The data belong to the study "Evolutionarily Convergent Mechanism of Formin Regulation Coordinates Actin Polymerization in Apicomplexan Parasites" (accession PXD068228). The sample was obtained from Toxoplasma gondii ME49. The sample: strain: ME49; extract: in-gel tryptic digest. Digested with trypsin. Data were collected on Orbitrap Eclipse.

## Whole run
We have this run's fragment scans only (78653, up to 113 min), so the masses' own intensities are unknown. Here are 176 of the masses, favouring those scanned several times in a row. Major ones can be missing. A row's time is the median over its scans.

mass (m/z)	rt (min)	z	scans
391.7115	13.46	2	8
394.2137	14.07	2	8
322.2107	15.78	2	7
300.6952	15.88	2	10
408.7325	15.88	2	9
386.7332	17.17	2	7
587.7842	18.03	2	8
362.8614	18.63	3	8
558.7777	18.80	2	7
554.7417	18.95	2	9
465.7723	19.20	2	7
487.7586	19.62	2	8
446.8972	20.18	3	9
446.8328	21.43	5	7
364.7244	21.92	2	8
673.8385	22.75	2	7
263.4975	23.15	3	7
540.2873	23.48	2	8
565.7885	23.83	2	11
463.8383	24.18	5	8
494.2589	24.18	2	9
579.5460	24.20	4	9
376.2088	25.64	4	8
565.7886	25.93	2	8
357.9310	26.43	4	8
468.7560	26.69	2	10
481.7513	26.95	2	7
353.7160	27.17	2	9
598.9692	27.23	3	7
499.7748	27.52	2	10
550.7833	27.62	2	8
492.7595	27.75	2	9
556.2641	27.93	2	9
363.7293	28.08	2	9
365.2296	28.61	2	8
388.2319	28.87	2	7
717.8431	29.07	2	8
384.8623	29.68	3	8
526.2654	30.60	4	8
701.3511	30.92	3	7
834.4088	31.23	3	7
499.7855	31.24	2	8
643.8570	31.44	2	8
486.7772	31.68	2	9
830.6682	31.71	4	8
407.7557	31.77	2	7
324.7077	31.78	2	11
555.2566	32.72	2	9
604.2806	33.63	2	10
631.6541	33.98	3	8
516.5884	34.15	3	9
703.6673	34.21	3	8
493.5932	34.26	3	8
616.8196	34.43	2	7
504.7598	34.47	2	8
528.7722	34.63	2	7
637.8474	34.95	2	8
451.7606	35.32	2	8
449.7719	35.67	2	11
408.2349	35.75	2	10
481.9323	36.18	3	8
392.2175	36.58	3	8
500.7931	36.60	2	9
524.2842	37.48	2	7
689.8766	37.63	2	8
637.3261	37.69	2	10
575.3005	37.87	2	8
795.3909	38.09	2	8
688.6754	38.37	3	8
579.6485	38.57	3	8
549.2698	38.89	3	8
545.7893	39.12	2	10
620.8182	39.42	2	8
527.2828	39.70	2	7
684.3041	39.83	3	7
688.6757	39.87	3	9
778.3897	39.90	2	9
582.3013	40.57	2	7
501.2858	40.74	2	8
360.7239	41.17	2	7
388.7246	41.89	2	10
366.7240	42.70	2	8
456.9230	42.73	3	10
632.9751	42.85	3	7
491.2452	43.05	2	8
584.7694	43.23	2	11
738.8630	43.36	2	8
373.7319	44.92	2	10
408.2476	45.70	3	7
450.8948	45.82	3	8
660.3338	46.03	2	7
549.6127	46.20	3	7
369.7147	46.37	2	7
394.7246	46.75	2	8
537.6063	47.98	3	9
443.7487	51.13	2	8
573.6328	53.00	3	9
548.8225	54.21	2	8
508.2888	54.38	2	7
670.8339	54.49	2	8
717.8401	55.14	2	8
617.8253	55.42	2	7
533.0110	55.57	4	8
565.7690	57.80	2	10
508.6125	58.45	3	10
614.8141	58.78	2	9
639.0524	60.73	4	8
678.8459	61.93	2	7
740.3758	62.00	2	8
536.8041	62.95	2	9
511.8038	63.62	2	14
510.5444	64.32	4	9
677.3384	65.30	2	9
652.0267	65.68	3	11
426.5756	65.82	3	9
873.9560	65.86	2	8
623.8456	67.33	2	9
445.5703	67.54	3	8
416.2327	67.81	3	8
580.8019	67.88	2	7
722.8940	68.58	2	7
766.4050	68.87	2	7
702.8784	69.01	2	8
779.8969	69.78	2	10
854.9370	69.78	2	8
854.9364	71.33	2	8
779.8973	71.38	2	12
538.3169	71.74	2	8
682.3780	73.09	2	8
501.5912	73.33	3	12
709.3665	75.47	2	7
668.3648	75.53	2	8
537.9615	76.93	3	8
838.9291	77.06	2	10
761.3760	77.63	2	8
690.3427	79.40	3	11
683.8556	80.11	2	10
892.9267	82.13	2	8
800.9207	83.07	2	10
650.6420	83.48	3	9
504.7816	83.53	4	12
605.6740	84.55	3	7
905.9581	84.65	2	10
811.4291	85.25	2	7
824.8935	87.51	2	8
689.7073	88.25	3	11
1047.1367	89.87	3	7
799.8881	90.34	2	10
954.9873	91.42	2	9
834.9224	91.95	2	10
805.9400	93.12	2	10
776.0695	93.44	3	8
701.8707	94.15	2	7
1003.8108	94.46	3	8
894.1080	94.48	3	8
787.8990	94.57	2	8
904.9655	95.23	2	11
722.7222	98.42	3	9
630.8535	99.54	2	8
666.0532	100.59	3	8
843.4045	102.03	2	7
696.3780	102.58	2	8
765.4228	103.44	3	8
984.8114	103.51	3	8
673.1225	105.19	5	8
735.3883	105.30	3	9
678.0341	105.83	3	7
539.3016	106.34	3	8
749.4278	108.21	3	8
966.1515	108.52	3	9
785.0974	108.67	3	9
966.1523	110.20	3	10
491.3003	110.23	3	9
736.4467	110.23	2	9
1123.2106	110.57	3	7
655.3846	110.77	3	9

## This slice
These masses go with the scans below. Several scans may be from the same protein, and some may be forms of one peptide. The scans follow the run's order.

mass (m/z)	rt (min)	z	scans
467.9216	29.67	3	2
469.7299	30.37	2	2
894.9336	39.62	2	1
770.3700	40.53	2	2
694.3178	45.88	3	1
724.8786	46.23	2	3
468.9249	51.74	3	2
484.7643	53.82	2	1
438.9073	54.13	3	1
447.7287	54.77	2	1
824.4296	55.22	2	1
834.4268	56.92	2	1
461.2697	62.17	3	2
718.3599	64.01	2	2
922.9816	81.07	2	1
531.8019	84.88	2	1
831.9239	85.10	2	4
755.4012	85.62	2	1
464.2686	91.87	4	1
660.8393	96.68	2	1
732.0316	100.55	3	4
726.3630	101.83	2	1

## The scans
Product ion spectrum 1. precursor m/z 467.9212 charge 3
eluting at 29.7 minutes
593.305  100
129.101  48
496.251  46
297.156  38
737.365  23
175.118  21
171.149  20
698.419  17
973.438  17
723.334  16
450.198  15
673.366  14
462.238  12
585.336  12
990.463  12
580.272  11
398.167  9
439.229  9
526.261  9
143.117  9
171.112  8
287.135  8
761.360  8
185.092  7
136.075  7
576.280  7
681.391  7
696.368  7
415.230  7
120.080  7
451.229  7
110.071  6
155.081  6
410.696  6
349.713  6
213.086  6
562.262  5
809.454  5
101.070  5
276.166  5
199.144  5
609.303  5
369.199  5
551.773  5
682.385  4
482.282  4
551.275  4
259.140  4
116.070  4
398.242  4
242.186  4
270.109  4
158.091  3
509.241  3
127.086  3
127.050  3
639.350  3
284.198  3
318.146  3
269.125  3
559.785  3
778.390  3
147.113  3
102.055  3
Labelled peaks: 101.070 imm. Q, 127.086 PG-CO internal, 136.075 imm. Y, 143.117 a2, 155.081 PG internal, 158.091 y1-NH3, 171.112 b2, 175.118 y1, 185.092 PD-CO internal, 213.086 PD internal, 242.186 IK internal, 259.140 y2-NH3, 270.109 PDG internal, 276.166 y2, 284.198 b3, 297.156 y5^2, 318.146 PGY internal, 398.167 PDGQ internal, 439.229 y3, 462.238 precursor-NH3^3, 496.251 y4, 551.275 y10-NH3^2, 551.773 y10-NH3^2 M+1, 559.785 y10^2, 576.280 y5-NH3, 593.305 y5, 681.391 b7, 761.360 y7-NH3, 778.390 y7, 809.454 b8, 973.438 y9-NH3, 990.463 y9
Best match: LGIKPDGQPGYTR
Reliability: 99%
Competing matches: nothing close

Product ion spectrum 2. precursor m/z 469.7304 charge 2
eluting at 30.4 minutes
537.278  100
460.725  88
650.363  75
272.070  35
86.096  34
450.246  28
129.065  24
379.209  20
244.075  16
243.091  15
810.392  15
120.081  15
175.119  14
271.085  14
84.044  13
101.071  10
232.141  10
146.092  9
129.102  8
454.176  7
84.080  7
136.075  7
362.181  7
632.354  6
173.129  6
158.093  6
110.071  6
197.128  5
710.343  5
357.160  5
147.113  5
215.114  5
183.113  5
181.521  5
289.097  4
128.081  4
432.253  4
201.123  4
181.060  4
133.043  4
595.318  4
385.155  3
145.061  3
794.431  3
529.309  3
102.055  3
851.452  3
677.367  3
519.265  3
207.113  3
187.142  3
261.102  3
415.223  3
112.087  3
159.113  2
Labelled peaks: 84.044 imm. Q-NH3, 86.096 imm. L/I, 101.071 a1, 112.087 imm. R-NH3, 120.081 imm. F, 133.043 imm. C(cam), 158.093 y1-NH3, 173.129 LS-CO internal, 175.119 y1, 183.113 LS-H2O internal, 201.123 LS internal, 215.114 y2-NH3, 232.141 y2, 261.102 a2, 271.085 b2-H2O, 272.070 b2-NH3, 289.097 b2, 362.181 y3-NH3, 379.209 y3, 385.155 b3-NH3, 450.246 y4, 460.725 precursor-H2O^2, 519.265 y5-H2O, 537.278 y5, 632.354 y6-H2O, 650.363 y6, 810.392 y7
Best match: QC[Carbamidomethyl]LSAFGR
Reliability: 99%
Competing matches: nothing close

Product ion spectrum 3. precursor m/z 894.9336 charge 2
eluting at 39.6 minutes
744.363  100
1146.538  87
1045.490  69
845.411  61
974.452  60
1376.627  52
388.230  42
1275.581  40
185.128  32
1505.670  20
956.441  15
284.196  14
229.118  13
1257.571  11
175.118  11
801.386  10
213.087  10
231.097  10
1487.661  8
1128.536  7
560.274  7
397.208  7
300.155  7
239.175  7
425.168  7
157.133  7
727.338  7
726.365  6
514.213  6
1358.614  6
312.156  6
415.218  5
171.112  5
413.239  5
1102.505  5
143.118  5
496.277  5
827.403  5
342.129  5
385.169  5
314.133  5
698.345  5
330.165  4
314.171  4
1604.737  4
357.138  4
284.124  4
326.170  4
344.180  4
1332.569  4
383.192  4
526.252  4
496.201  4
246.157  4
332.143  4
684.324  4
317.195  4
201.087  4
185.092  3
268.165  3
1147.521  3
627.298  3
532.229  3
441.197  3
Labelled peaks: 143.118 AV-CO internal, 157.133 a2, 171.112 AV internal, 175.118 y1, 185.092 PS internal, 185.128 b2, 201.087 AE internal, 213.087 ET-H2O internal, 229.118 VE internal, 231.097 ET internal, 246.157 y2, 284.196 b3, 300.155 AVE internal, 312.156 VET-H2O internal, 314.133 TET-H2O internal, 317.195 y3, 330.165 VET internal, 332.143 TET internal, 357.138 PSGD internal, 388.230 y4, 413.239 b4, 496.277 b5-H2O, 560.274 y6, 726.365 b7-H2O, 727.338 y8-NH3, 827.403 y9-H2O, 845.411 y9, 956.441 y10-H2O, 974.452 y10, 1128.536 y12-H2O, 1146.538 y12, 1257.571 y13-H2O, 1275.581 y13, 1358.614 y14-H2O, 1376.627 y14, 1487.661 y15-H2O, 1505.670 y15, 1604.737 y16
Best match: LAVETETAETPSGDAAAR
Reliability: 99%
Competing matches: nothing close

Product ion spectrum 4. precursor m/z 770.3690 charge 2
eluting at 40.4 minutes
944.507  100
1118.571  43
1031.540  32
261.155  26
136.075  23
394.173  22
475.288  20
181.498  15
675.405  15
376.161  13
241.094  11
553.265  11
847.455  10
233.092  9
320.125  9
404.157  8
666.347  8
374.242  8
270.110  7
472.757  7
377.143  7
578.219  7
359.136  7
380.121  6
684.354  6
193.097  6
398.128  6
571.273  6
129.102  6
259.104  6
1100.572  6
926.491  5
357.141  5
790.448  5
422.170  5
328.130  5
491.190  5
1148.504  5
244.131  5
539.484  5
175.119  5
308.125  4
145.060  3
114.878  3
Labelled peaks: 129.102 y1-H2O, 136.075 imm. Y, 145.060 GS internal, 241.094 b4-H2O, 244.131 y2-NH3, 259.104 b4, 261.155 y2, 270.110 PGD internal, 308.125 SGY internal, 357.141 SPGD internal, 374.242 y3, 394.173 a5, 404.157 b5-H2O, 422.170 b5, 472.757 y9^2, 475.288 y4, 491.190 b6-H2O, 571.273 PGDSIT internal, 578.219 b7-H2O, 675.405 y6, 847.455 y8, 926.491 y9-H2O, 944.507 y9, 1031.540 y10, 1118.571 y11
Best match: GGSGYSSPGDSITINK
Reliability: 99%
Competing matches: nothing close

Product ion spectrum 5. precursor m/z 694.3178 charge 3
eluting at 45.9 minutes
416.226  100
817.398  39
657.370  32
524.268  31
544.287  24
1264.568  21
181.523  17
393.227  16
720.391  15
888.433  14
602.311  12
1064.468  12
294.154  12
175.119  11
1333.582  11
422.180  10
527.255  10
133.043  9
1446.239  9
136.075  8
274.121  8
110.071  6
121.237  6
Labelled peaks: 110.071 imm. H, 133.043 imm. C(cam), 175.119 y1, 274.121 C[Carbamidomethyl]L internal, 294.154 b3, 393.227 b4, 416.226 y4, 524.268 b5, 527.255 y5-NH3, 544.287 y5, 657.370 y6, 720.391 b7, 817.398 y7, 888.433 y8, 1064.468 b10, 1264.568 b12
Best match: VGHVMPVNDDEAC[Carbamidomethyl]LQPSGR
Reliability: 90%
Competing matches: nothing close

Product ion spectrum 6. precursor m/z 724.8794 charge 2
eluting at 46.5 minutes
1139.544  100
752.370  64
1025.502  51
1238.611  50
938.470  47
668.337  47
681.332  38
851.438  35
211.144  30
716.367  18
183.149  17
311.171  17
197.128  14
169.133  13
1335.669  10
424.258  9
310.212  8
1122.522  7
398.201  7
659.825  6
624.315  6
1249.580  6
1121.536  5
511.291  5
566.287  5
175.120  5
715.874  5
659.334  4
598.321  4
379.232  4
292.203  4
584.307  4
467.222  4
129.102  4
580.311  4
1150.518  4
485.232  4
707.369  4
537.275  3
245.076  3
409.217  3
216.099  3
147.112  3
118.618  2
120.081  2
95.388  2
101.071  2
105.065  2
Labelled peaks: 101.071 imm. Q, 120.081 imm. F, 169.133 PV-CO internal, 175.120 y1, 183.149 a2, 197.128 PV internal, 211.144 b2, 216.099 SQ internal, 292.203 b3-H2O, 310.212 b3, 311.171 PVN internal, 398.201 PVNS internal, 409.217 y3, 424.258 b4, 511.291 b5, 537.275 y4, 580.311 b6-H2O, 584.307 PVNSSV internal, 598.321 b6, 624.315 y5, 659.334 y13-H2O^2, 659.825 y13-NH3^2, 668.337 y13^2, 681.332 y6, 715.874 precursor-H2O^2, 716.367 precursor-NH3^2, 752.370 y7, 851.438 y8, 938.470 y9, 1025.502 y10, 1121.536 y11-H2O, 1122.522 y11-NH3, 1139.544 y11, 1238.611 y12, 1335.669 y13
Best match: LPVNSSVAGSQSFR
Reliability: 99%
Competing matches: nothing close

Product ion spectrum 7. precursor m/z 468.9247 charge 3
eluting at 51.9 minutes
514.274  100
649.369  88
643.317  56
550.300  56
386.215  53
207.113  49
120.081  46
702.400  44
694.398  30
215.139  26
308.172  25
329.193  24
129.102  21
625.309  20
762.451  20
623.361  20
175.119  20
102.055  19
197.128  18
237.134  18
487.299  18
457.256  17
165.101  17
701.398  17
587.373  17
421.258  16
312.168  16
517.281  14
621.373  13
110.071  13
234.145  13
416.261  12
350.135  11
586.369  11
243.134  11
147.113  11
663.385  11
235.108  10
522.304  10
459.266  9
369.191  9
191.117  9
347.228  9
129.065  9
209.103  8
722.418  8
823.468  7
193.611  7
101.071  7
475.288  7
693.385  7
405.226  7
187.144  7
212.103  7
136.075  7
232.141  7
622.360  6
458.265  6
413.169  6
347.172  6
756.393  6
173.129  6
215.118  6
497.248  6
Labelled peaks: 101.071 GA-CO internal, 102.055 imm. E, 110.071 imm. H, 129.065 GA internal, 165.101 y3^2, 175.119 y1, 193.611 y4^2, 209.103 HA internal, 212.103 GPG internal, 215.139 LE-CO internal, 232.141 y2, 237.134 b2, 243.134 LE internal, 308.172 b3, 312.168 y3-NH3, 329.193 y3, 369.191 y4-NH3, 386.215 y4, 421.258 b4, 457.256 y5, 497.248 y6-NH3, 514.274 y6, 522.304 a5, 550.300 b5, 621.373 a6, 625.309 y7-H2O, 643.317 y7, 649.369 b6, 756.393 y8, 762.451 b7
Best match: VHALEVLEGAGPGR
Reliability: 99%
Competing matches: nothing close

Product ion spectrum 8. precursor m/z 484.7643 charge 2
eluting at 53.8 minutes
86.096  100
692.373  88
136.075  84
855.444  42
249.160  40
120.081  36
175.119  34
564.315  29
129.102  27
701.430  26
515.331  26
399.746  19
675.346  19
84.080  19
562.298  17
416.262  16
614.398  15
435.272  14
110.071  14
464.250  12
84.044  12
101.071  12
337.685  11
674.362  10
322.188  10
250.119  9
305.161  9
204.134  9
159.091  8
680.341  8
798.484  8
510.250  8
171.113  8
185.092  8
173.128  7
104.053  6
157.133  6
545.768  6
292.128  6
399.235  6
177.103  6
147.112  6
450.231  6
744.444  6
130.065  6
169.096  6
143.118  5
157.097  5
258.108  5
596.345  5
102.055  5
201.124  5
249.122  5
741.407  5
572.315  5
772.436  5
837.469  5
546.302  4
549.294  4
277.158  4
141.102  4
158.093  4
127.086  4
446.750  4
Labelled peaks: 84.044 imm. E-H2O, 86.096 imm. L/I, 101.071 imm. Q, 102.055 imm. E, 120.081 imm. F, 136.075 imm. Y, 158.093 y1-NH3, 175.119 y1, 249.160 a2, 258.108 QE internal, 277.158 b2, 292.128 YQ internal, 305.161 y2-NH3, 322.188 y2, 337.685 y5-H2O^2, 435.272 y3, 546.302 y4-H2O, 564.315 y4, 674.362 y5-H2O, 675.346 y5-NH3, 692.373 y5, 855.444 y6
Best match: LYQEIFR
Reliability: 99%
Competing matches: nothing close

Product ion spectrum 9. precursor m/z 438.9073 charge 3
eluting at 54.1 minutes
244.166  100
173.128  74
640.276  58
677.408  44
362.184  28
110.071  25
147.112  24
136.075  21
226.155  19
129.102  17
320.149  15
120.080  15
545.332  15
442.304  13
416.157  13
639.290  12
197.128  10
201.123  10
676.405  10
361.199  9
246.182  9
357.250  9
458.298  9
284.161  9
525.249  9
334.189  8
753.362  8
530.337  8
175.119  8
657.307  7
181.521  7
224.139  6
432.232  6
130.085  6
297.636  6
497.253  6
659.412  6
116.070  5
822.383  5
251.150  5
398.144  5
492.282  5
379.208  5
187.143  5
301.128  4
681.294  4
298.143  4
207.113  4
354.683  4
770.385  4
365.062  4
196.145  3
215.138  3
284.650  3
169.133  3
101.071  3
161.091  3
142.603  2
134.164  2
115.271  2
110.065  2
Labelled peaks: 101.071 a1, 110.071 imm. H, 129.102 y1-H2O, 130.085 y1-NH3, 136.075 imm. Y, 147.112 y1, 173.128 LS-CO internal, 187.143 TL-CO internal, 197.128 TL-H2O internal, 201.123 LS internal, 215.138 TL internal, 224.139 b2-H2O, 226.155 y2-H2O, 244.166 y2, 251.150 LH internal, 301.128 HY internal, 320.149 b5-H2O^2, 357.250 y3, 361.199 b3-H2O, 362.184 b3-NH3, 379.208 b3, 416.157 HYD internal, 458.298 y4, 525.249 b4-NH3, 545.332 y5, 639.290 b5-H2O, 640.276 b5-NH3, 657.307 b5, 753.362 b6-NH3, 770.385 b6
Best match: QLHYDLSTLPK
Reliability: 99%
Competing matches: nothing close

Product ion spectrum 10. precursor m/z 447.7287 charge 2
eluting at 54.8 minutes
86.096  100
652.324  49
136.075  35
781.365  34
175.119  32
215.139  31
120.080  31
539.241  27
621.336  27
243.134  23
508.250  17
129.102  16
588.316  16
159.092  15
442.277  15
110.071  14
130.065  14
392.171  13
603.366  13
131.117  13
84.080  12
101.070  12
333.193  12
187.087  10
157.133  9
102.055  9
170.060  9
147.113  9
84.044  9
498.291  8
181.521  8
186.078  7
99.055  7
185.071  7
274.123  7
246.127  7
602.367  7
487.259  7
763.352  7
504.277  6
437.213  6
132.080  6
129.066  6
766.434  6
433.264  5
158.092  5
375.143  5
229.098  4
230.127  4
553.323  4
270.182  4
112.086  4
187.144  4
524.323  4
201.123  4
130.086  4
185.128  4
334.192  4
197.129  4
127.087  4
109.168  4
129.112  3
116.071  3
Labelled peaks: 86.096 imm. L/I, 112.086 imm. R-NH3, 120.080 imm. F, 129.112 imm. R, 158.092 y1-NH3, 175.119 y1, 246.127 a2, 274.123 b2, 437.213 y3, 508.250 y4, 621.336 y5, 763.352 y6-H2O, 781.365 y6
Best match: LC[Carbamidomethyl]LAFDR
Reliability: 99%
Competing matches: nothing close

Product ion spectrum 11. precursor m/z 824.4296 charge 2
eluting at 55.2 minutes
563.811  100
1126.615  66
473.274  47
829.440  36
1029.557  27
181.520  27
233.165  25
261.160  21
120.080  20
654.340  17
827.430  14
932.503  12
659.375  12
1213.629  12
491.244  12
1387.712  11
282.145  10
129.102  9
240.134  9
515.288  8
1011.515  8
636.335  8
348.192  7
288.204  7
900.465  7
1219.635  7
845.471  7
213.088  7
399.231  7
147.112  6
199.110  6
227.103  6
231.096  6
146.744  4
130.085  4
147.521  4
Labelled peaks: 120.080 imm. F, 129.102 y1-H2O, 130.085 y1-NH3, 147.112 y1, 233.165 a2, 261.160 b2, 282.145 SPP internal, 348.192 b3, 473.274 y5, 515.288 y11^2, 563.811 y12^2, 659.375 y7, 845.471 y9, 932.503 y10, 1029.557 y11, 1126.615 y12, 1213.629 y13, 1387.712 y15
Best match: FLSSSPPSSVSVPAGTK
Reliability: 90%
Competing matches: nothing close

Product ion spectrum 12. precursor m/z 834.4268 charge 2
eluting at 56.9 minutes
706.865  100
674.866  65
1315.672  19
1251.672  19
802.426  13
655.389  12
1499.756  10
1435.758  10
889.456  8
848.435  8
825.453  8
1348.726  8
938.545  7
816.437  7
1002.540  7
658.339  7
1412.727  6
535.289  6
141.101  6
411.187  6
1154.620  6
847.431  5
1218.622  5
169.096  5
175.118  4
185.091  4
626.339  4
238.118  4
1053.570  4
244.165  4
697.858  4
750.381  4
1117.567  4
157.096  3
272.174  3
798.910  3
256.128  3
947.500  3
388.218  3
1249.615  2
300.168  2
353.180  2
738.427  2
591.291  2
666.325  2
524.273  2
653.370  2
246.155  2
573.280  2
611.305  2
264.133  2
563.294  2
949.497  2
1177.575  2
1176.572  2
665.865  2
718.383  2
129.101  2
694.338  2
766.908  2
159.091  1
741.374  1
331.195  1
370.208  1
Labelled peaks: 141.101 a2, 157.096 PS-CO internal, 169.096 b2, 175.118 y1, 185.091 PS internal, 238.118 b3-H2O, 246.155 y2, 256.128 b3, 353.180 b4, 411.187 PPTD internal, 524.273 PPTDL internal, 611.305 PPTDLS internal, 626.339 y12-CH4SO^2, 655.389 y6, 658.339 y12^2, 674.866 y13-CH4SO^2, 697.858 y13-H2O^2, 706.865 y13^2, 718.383 y14-CH4SO^2, 738.427 y7-CH4SO, 741.374 y14-H2O^2, 750.381 y14^2, 766.908 y15-CH4SO^2, 798.910 y15^2, 802.426 y7, 889.456 y8, 938.545 y9-CH4SO, 1002.540 y9, 1053.570 y10-CH4SO, 1117.567 y10, 1154.620 y11-CH4SO, 1218.622 y11, 1251.672 y12-CH4SO, 1315.672 y12, 1348.726 y13-CH4SO, 1412.727 y13, 1435.758 y14-CH4SO, 1499.756 y14
Best match: APSPPTDLSM[Oxidation]PQALAR
Reliability: 99%
Competing matches: nothing close

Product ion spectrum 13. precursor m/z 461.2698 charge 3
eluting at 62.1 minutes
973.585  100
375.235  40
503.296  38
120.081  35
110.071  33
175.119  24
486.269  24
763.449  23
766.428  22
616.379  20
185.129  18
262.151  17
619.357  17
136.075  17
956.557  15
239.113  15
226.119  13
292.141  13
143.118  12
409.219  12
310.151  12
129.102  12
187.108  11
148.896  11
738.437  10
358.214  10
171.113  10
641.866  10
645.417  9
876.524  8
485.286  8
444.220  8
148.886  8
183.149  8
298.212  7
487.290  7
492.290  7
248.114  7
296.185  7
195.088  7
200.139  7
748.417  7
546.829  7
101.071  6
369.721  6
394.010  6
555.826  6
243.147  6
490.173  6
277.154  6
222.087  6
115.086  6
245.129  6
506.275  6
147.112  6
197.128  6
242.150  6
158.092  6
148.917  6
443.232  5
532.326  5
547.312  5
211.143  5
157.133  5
Labelled peaks: 101.071 imm. Q, 110.071 imm. H, 120.081 imm. F, 143.118 a2, 158.092 y1-NH3, 171.113 b2, 175.119 y1, 183.149 PL-CO internal, 211.143 PL internal, 239.113 TH internal, 242.150 LQ internal, 243.147 y4-H2O^2, 262.151 y2, 292.141 ATH-H2O internal, 310.151 ATH internal, 358.214 y3-NH3, 375.235 y3, 409.219 b4, 485.286 y4-H2O, 486.269 y4-NH3, 487.290 y8^2, 503.296 y4, 506.275 b5, 547.312 y9-NH3^2, 555.826 y9^2, 616.379 y5, 619.357 b6, 641.866 y11^2, 748.417 b7-H2O, 763.449 y6, 766.428 b7, 876.524 y7, 956.557 y8-NH3, 973.585 y8
Best match: VATHPLFLQLSR
Reliability: 99%
Competing matches: nothing close

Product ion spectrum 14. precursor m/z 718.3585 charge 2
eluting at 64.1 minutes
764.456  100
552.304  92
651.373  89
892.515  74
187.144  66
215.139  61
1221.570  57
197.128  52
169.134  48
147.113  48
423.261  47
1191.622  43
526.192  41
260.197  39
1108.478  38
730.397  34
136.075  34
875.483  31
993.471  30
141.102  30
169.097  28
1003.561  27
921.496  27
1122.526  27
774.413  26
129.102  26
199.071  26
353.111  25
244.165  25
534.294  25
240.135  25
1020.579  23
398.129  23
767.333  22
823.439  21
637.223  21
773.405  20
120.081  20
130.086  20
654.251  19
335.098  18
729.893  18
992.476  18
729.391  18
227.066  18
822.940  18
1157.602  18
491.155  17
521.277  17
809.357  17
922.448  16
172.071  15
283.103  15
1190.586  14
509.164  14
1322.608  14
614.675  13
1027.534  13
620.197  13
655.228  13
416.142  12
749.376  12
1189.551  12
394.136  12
Labelled peaks: 129.102 y1-H2O, 130.086 y1-NH3, 136.075 imm. Y, 147.113 y1, 172.071 GN internal, 227.066 b2-H2O, 260.197 y2, 398.129 b4-H2O, 416.142 b4, 423.261 y3, 526.192 b5-H2O, 534.294 y4-H2O, 552.304 y4, 651.373 y5, 654.251 b6-H2O, 655.228 b6-NH3, 764.456 y6, 767.333 b7-H2O, 875.483 y7-NH3, 892.515 y7, 1020.579 y8
Best match: EDGNQQLVEYLK
Reliability: 99%
Competing matches: nothing close

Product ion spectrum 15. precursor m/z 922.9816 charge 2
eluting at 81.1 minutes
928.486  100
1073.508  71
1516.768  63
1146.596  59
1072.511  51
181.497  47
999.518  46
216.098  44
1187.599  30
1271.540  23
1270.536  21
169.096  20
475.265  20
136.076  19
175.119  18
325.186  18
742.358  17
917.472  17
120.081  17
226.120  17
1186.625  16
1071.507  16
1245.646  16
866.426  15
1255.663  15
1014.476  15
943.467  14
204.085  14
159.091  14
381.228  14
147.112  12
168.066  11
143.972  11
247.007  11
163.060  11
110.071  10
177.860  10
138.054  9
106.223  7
Labelled peaks: 120.081 imm. F, 169.096 AP internal, 175.119 y1, 216.098 b2, 475.265 y5, 917.472 b9, 928.486 y10, 999.518 y11, 1146.596 y12, 1245.646 y13, 1255.663 b13, 1516.768 y16
Best match: SQLPSSVFAPALGDAAASR
Reliability: 99%
Competing matches: nothing close

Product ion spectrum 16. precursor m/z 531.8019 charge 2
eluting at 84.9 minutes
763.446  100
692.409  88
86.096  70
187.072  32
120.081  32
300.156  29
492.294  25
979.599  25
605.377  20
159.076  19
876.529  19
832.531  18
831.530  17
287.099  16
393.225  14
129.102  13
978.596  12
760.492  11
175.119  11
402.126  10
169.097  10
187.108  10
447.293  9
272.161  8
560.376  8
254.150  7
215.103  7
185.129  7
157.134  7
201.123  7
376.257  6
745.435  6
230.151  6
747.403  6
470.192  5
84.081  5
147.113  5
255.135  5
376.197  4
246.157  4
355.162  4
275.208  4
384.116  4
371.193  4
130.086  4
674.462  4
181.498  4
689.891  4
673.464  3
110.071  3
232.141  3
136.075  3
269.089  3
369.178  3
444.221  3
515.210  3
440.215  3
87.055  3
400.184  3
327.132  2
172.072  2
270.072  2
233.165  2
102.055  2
Labelled peaks: 86.096 imm. L/I, 120.081 imm. F, 157.134 AL-CO internal, 159.076 a2, 175.119 y1, 185.129 AL internal, 187.072 b2, 201.123 SL internal, 246.157 y2, 272.161 a3, 300.156 b3, 371.193 b4, 376.197 y3-NH3, 393.225 y3, 440.215 b5-H2O, 492.294 y4, 605.377 y5, 692.409 y6, 745.435 y7-H2O, 763.446 y7, 876.529 y8
Best match: DALASLVFAR
Reliability: 99%
Competing matches: nothing close
Probably mixed in: VDGNDLFASLLATKK/3 at m/z 531.29, with 147.113 y1, 215.103 b2, 275.208 y2, 376.257 y3, 447.293 y4, 560.376 y5, 673.464 y6, 760.492 y7, 831.530 y8, 978.596 y9

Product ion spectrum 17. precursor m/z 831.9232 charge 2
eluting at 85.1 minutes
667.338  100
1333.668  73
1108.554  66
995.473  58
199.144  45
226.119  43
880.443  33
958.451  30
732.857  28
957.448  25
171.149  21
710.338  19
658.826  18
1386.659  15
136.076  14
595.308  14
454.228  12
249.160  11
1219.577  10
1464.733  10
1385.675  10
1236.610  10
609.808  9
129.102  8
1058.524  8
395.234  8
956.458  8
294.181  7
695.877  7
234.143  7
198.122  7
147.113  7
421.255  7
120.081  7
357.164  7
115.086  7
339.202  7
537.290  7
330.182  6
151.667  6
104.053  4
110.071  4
Labelled peaks: 104.053 imm. M, 120.081 imm. F, 129.102 y1-H2O, 147.113 y1, 171.149 a2, 198.122 PQ-CO internal, 199.144 b2, 226.119 PQ internal, 294.181 y2, 330.182 b3, 339.202 PQI internal, 395.234 y3, 454.228 PQID internal, 537.290 b5-H2O, 595.308 y5, 609.808 y11-H2O^2, 658.826 y12-NH3^2, 667.338 y12^2, 710.338 y6, 732.857 y13^2, 880.443 y8, 995.473 y9, 1108.554 y10, 1219.577 y11-NH3, 1236.610 y11, 1333.668 y12
Best match: VVMPQIDGIDAETFK
Reliability: 99%
Competing matches: nothing close

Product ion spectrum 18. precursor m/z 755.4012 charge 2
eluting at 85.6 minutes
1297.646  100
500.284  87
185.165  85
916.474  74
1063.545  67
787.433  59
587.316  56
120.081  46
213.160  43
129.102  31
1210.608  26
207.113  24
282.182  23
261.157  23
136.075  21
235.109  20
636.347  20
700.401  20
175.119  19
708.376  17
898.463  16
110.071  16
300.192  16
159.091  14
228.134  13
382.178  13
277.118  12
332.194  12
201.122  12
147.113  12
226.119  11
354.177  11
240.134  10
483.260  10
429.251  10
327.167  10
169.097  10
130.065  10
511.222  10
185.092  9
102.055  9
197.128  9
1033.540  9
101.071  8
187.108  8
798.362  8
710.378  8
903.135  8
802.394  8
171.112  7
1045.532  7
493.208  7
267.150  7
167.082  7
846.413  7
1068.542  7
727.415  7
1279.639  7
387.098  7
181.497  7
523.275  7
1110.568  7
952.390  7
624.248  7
Labelled peaks: 102.055 imm. E, 120.081 imm. F, 129.102 y1-H2O, 147.113 y1, 167.082 SP-H2O internal, 169.097 PA internal, 185.092 SP internal, 185.165 a2, 187.108 VS internal, 201.122 SL internal, 207.113 SF-CO internal, 213.160 b2, 235.109 SF internal, 240.134 PAA internal, 261.157 y2, 277.118 FE internal, 282.182 b3-H2O, 300.192 b3, 327.167 SPAA internal, 332.194 y3, 354.177 PAAN internal, 382.178 SFF internal, 429.251 b4-H2O, 483.260 y5-NH3, 500.284 y5, 511.222 SFFE internal, 523.275 y10-H2O^2, 587.316 y6, 700.401 y7, 787.433 y8, 898.463 y9-H2O, 916.474 y9, 1045.532 y10-H2O, 1063.545 y10, 1210.608 y11, 1279.639 y12-H2O, 1297.646 y12
Best match: IVSFFESLSPAANK
Reliability: 99%
Competing matches: nothing close

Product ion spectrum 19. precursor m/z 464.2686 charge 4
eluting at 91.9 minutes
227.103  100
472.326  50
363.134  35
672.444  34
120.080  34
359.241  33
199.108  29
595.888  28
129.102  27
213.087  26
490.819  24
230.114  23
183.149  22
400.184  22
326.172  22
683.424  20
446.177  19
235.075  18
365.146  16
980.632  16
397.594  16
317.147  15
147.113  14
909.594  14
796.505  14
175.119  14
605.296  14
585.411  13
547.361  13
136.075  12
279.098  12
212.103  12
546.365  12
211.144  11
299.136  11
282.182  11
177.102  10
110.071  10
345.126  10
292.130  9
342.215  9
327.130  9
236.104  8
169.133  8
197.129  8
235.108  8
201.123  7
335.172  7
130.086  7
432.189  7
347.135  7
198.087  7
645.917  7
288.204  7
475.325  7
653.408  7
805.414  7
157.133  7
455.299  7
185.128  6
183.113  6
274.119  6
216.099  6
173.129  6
Labelled peaks: 110.071 imm. H, 120.080 imm. F, 129.102 y1-H2O, 130.086 y1-NH3, 147.113 y1, 198.087 b3-H2O, 216.099 b3, 274.119 SGF-H2O internal, 282.182 PLA internal, 292.130 SGF internal, 326.172 DPL internal, 342.215 y6^2, 397.594 y11^3, 432.189 b5-H2O, 455.299 y8^2, 475.325 y4, 490.819 y9^2, 546.365 y5, 547.361 y10^2, 595.888 y11^2, 653.408 y12^2, 683.424 y6, 796.505 y7, 909.594 y8, 980.632 y9
Best match: ASGFSVDPLALLHASLKK
Reliability: 99%
Competing matches: nothing close

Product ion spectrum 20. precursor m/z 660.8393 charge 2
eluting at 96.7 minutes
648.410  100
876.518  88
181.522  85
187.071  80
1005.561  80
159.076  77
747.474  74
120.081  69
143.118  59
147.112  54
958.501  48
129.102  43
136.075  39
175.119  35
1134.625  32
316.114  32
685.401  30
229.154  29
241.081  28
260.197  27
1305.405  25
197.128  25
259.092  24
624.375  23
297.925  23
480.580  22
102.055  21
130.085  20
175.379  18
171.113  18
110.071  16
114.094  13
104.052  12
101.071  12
Labelled peaks: 101.071 imm. Q, 102.055 imm. E, 120.081 imm. F, 129.102 y1-H2O, 130.085 y1-NH3, 147.112 y1, 159.076 a2, 187.071 b2, 241.081 EE-H2O internal, 259.092 EE internal, 260.197 y2, 316.114 b3, 648.410 y5, 747.474 y6, 876.518 y7, 1005.561 y8
Best match: DAEEEVFQLLK
Reliability: 99%
Competing matches: nothing close

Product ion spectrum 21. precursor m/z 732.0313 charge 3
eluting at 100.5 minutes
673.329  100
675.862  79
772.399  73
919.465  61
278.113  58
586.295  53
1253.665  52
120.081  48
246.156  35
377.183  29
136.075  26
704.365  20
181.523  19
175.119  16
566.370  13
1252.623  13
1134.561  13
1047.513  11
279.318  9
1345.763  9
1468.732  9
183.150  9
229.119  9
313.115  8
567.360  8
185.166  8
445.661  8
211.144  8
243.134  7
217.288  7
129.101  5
Labelled peaks: 120.081 imm. F, 136.075 imm. Y, 175.119 y1, 229.119 DL internal, 243.134 LE internal, 246.156 y2, 278.113 b2, 377.183 b3, 586.295 y5, 673.329 y6, 704.365 b6, 772.399 y7, 919.465 y8, 1047.513 y9, 1134.561 y10
Best match: YNVVDLLENSQFVSPQDAR
Reliability: 99%
Competing matches: nothing close

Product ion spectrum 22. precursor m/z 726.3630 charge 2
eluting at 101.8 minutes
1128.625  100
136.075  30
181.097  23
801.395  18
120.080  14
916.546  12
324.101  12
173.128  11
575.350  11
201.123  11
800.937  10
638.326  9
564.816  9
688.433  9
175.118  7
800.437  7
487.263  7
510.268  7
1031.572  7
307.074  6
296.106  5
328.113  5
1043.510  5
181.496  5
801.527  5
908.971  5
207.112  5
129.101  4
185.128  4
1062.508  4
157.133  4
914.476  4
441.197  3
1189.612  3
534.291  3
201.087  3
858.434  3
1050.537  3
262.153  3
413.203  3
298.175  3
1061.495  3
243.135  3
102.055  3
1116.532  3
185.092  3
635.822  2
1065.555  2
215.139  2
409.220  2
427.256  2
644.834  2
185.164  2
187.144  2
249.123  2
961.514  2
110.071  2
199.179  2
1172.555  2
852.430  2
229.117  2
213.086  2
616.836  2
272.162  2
Labelled peaks: 136.075 imm. Y, 173.128 LS-CO internal, 175.118 y1, 185.092 PD-CO internal, 201.123 LS internal, 213.086 PD internal, 229.117 DL internal, 296.106 a2, 324.101 b2, 328.113 PDD internal, 441.197 PDDL internal, 564.816 y10^2, 575.350 y5, 635.822 y11-H2O^2, 644.834 y11^2, 688.433 y6, 916.546 y8, 1031.572 y9, 1128.625 y10
Best match: YC[Carbamidomethyl]PDDLLSSILR
Reliability: 99%
Competing matches: nothing close

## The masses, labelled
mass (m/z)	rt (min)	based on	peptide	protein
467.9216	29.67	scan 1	LGIKPDGQPGYTR	Glycosyl transferase (A0A125YMZ8)
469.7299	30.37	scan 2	QC[Carbamidomethyl]LSAFGR	Glycosyl transferase (A0A125YMZ8)
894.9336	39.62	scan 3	LAVETETAETPSGDAAAR	RAP domain-containing protein (S8GJN0)
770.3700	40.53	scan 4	GGSGYSSPGDSITINK	Glycosyl transferase (A0A125YMZ8)
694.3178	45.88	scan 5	VGHVMPVNDDEAC[Carbamidomethyl]LQPSGR	Glycosyl transferase (A0A125YMZ8)
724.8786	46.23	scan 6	LPVNSSVAGSQSFR	CDC73
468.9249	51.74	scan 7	VHALEVLEGAGPGR	Glycosyl transferase (A0A125YMZ8)
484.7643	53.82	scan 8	LYQEIFR	RAP domain-containing protein (S8GJN0)
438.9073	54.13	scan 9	QLHYDLSTLPK	Glycosyl transferase (A0A125YMZ8)
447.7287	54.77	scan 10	LC[Carbamidomethyl]LAFDR	CDC73
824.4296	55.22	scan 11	FLSSSPPSSVSVPAGTK	RAP domain-containing protein (S8GJN0)
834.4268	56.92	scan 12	APSPPTDLSM[Oxidation]PQALAR	Glycosyl transferase (A0A125YMZ8)
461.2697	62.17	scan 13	VATHPLFLQLSR	RAP domain-containing protein (S8GJN0)
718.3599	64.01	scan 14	EDGNQQLVEYLK	Glycosyl transferase (A0A125YMZ8)
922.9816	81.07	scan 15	SQLPSSVFAPALGDAAASR	CDC73
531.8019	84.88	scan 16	DALASLVFAR	CDC73
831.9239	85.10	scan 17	VVMPQIDGIDAETFK	Glycosyl transferase (A0A125YMZ8)
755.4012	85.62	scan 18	IVSFFESLSPAANK	CDC73
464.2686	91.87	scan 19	ASGFSVDPLALLHASLKK	CDC73
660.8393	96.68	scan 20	DAEEEVFQLLK	RAP domain-containing protein (S8GJN0)
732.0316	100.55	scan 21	YNVVDLLENSQFVSPQDAR	CDC73
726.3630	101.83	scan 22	YC[Carbamidomethyl]PDDLLSSILR	RAP domain-containing protein (S8GJN0)

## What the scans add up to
- Scans 1, 2, 4, 5, 7, 9, 12, 14 and 17: 9 peptides of Glycosyl transferase (TGME49_318730, A0A125YMZ8). These scans cover residues 96-109, 114-142, 170-180, 228-239, 300-314, 419-434, 544-562 and 589-596 of its 635 residues.
- Scans 3, 8, 11, 13, 20 and 22: 6 peptides of RAP domain-containing protein (TGME49_273885, S8GJN0). These scans cover residues 307-318, 378-394, 445-456, 491-497, 669-679 and 693-710 of its 825 residues.
- Scans 6, 10, 15, 16, 18, 19 and 21: 7 peptides of RNA polymerase II accessory factor CDC73 (CDC73, A0A125YTY4). These scans cover residues 44-61, 141-154, 176-194, 324-333, 466-484, 619-625 and 643-656 of its 720 residues.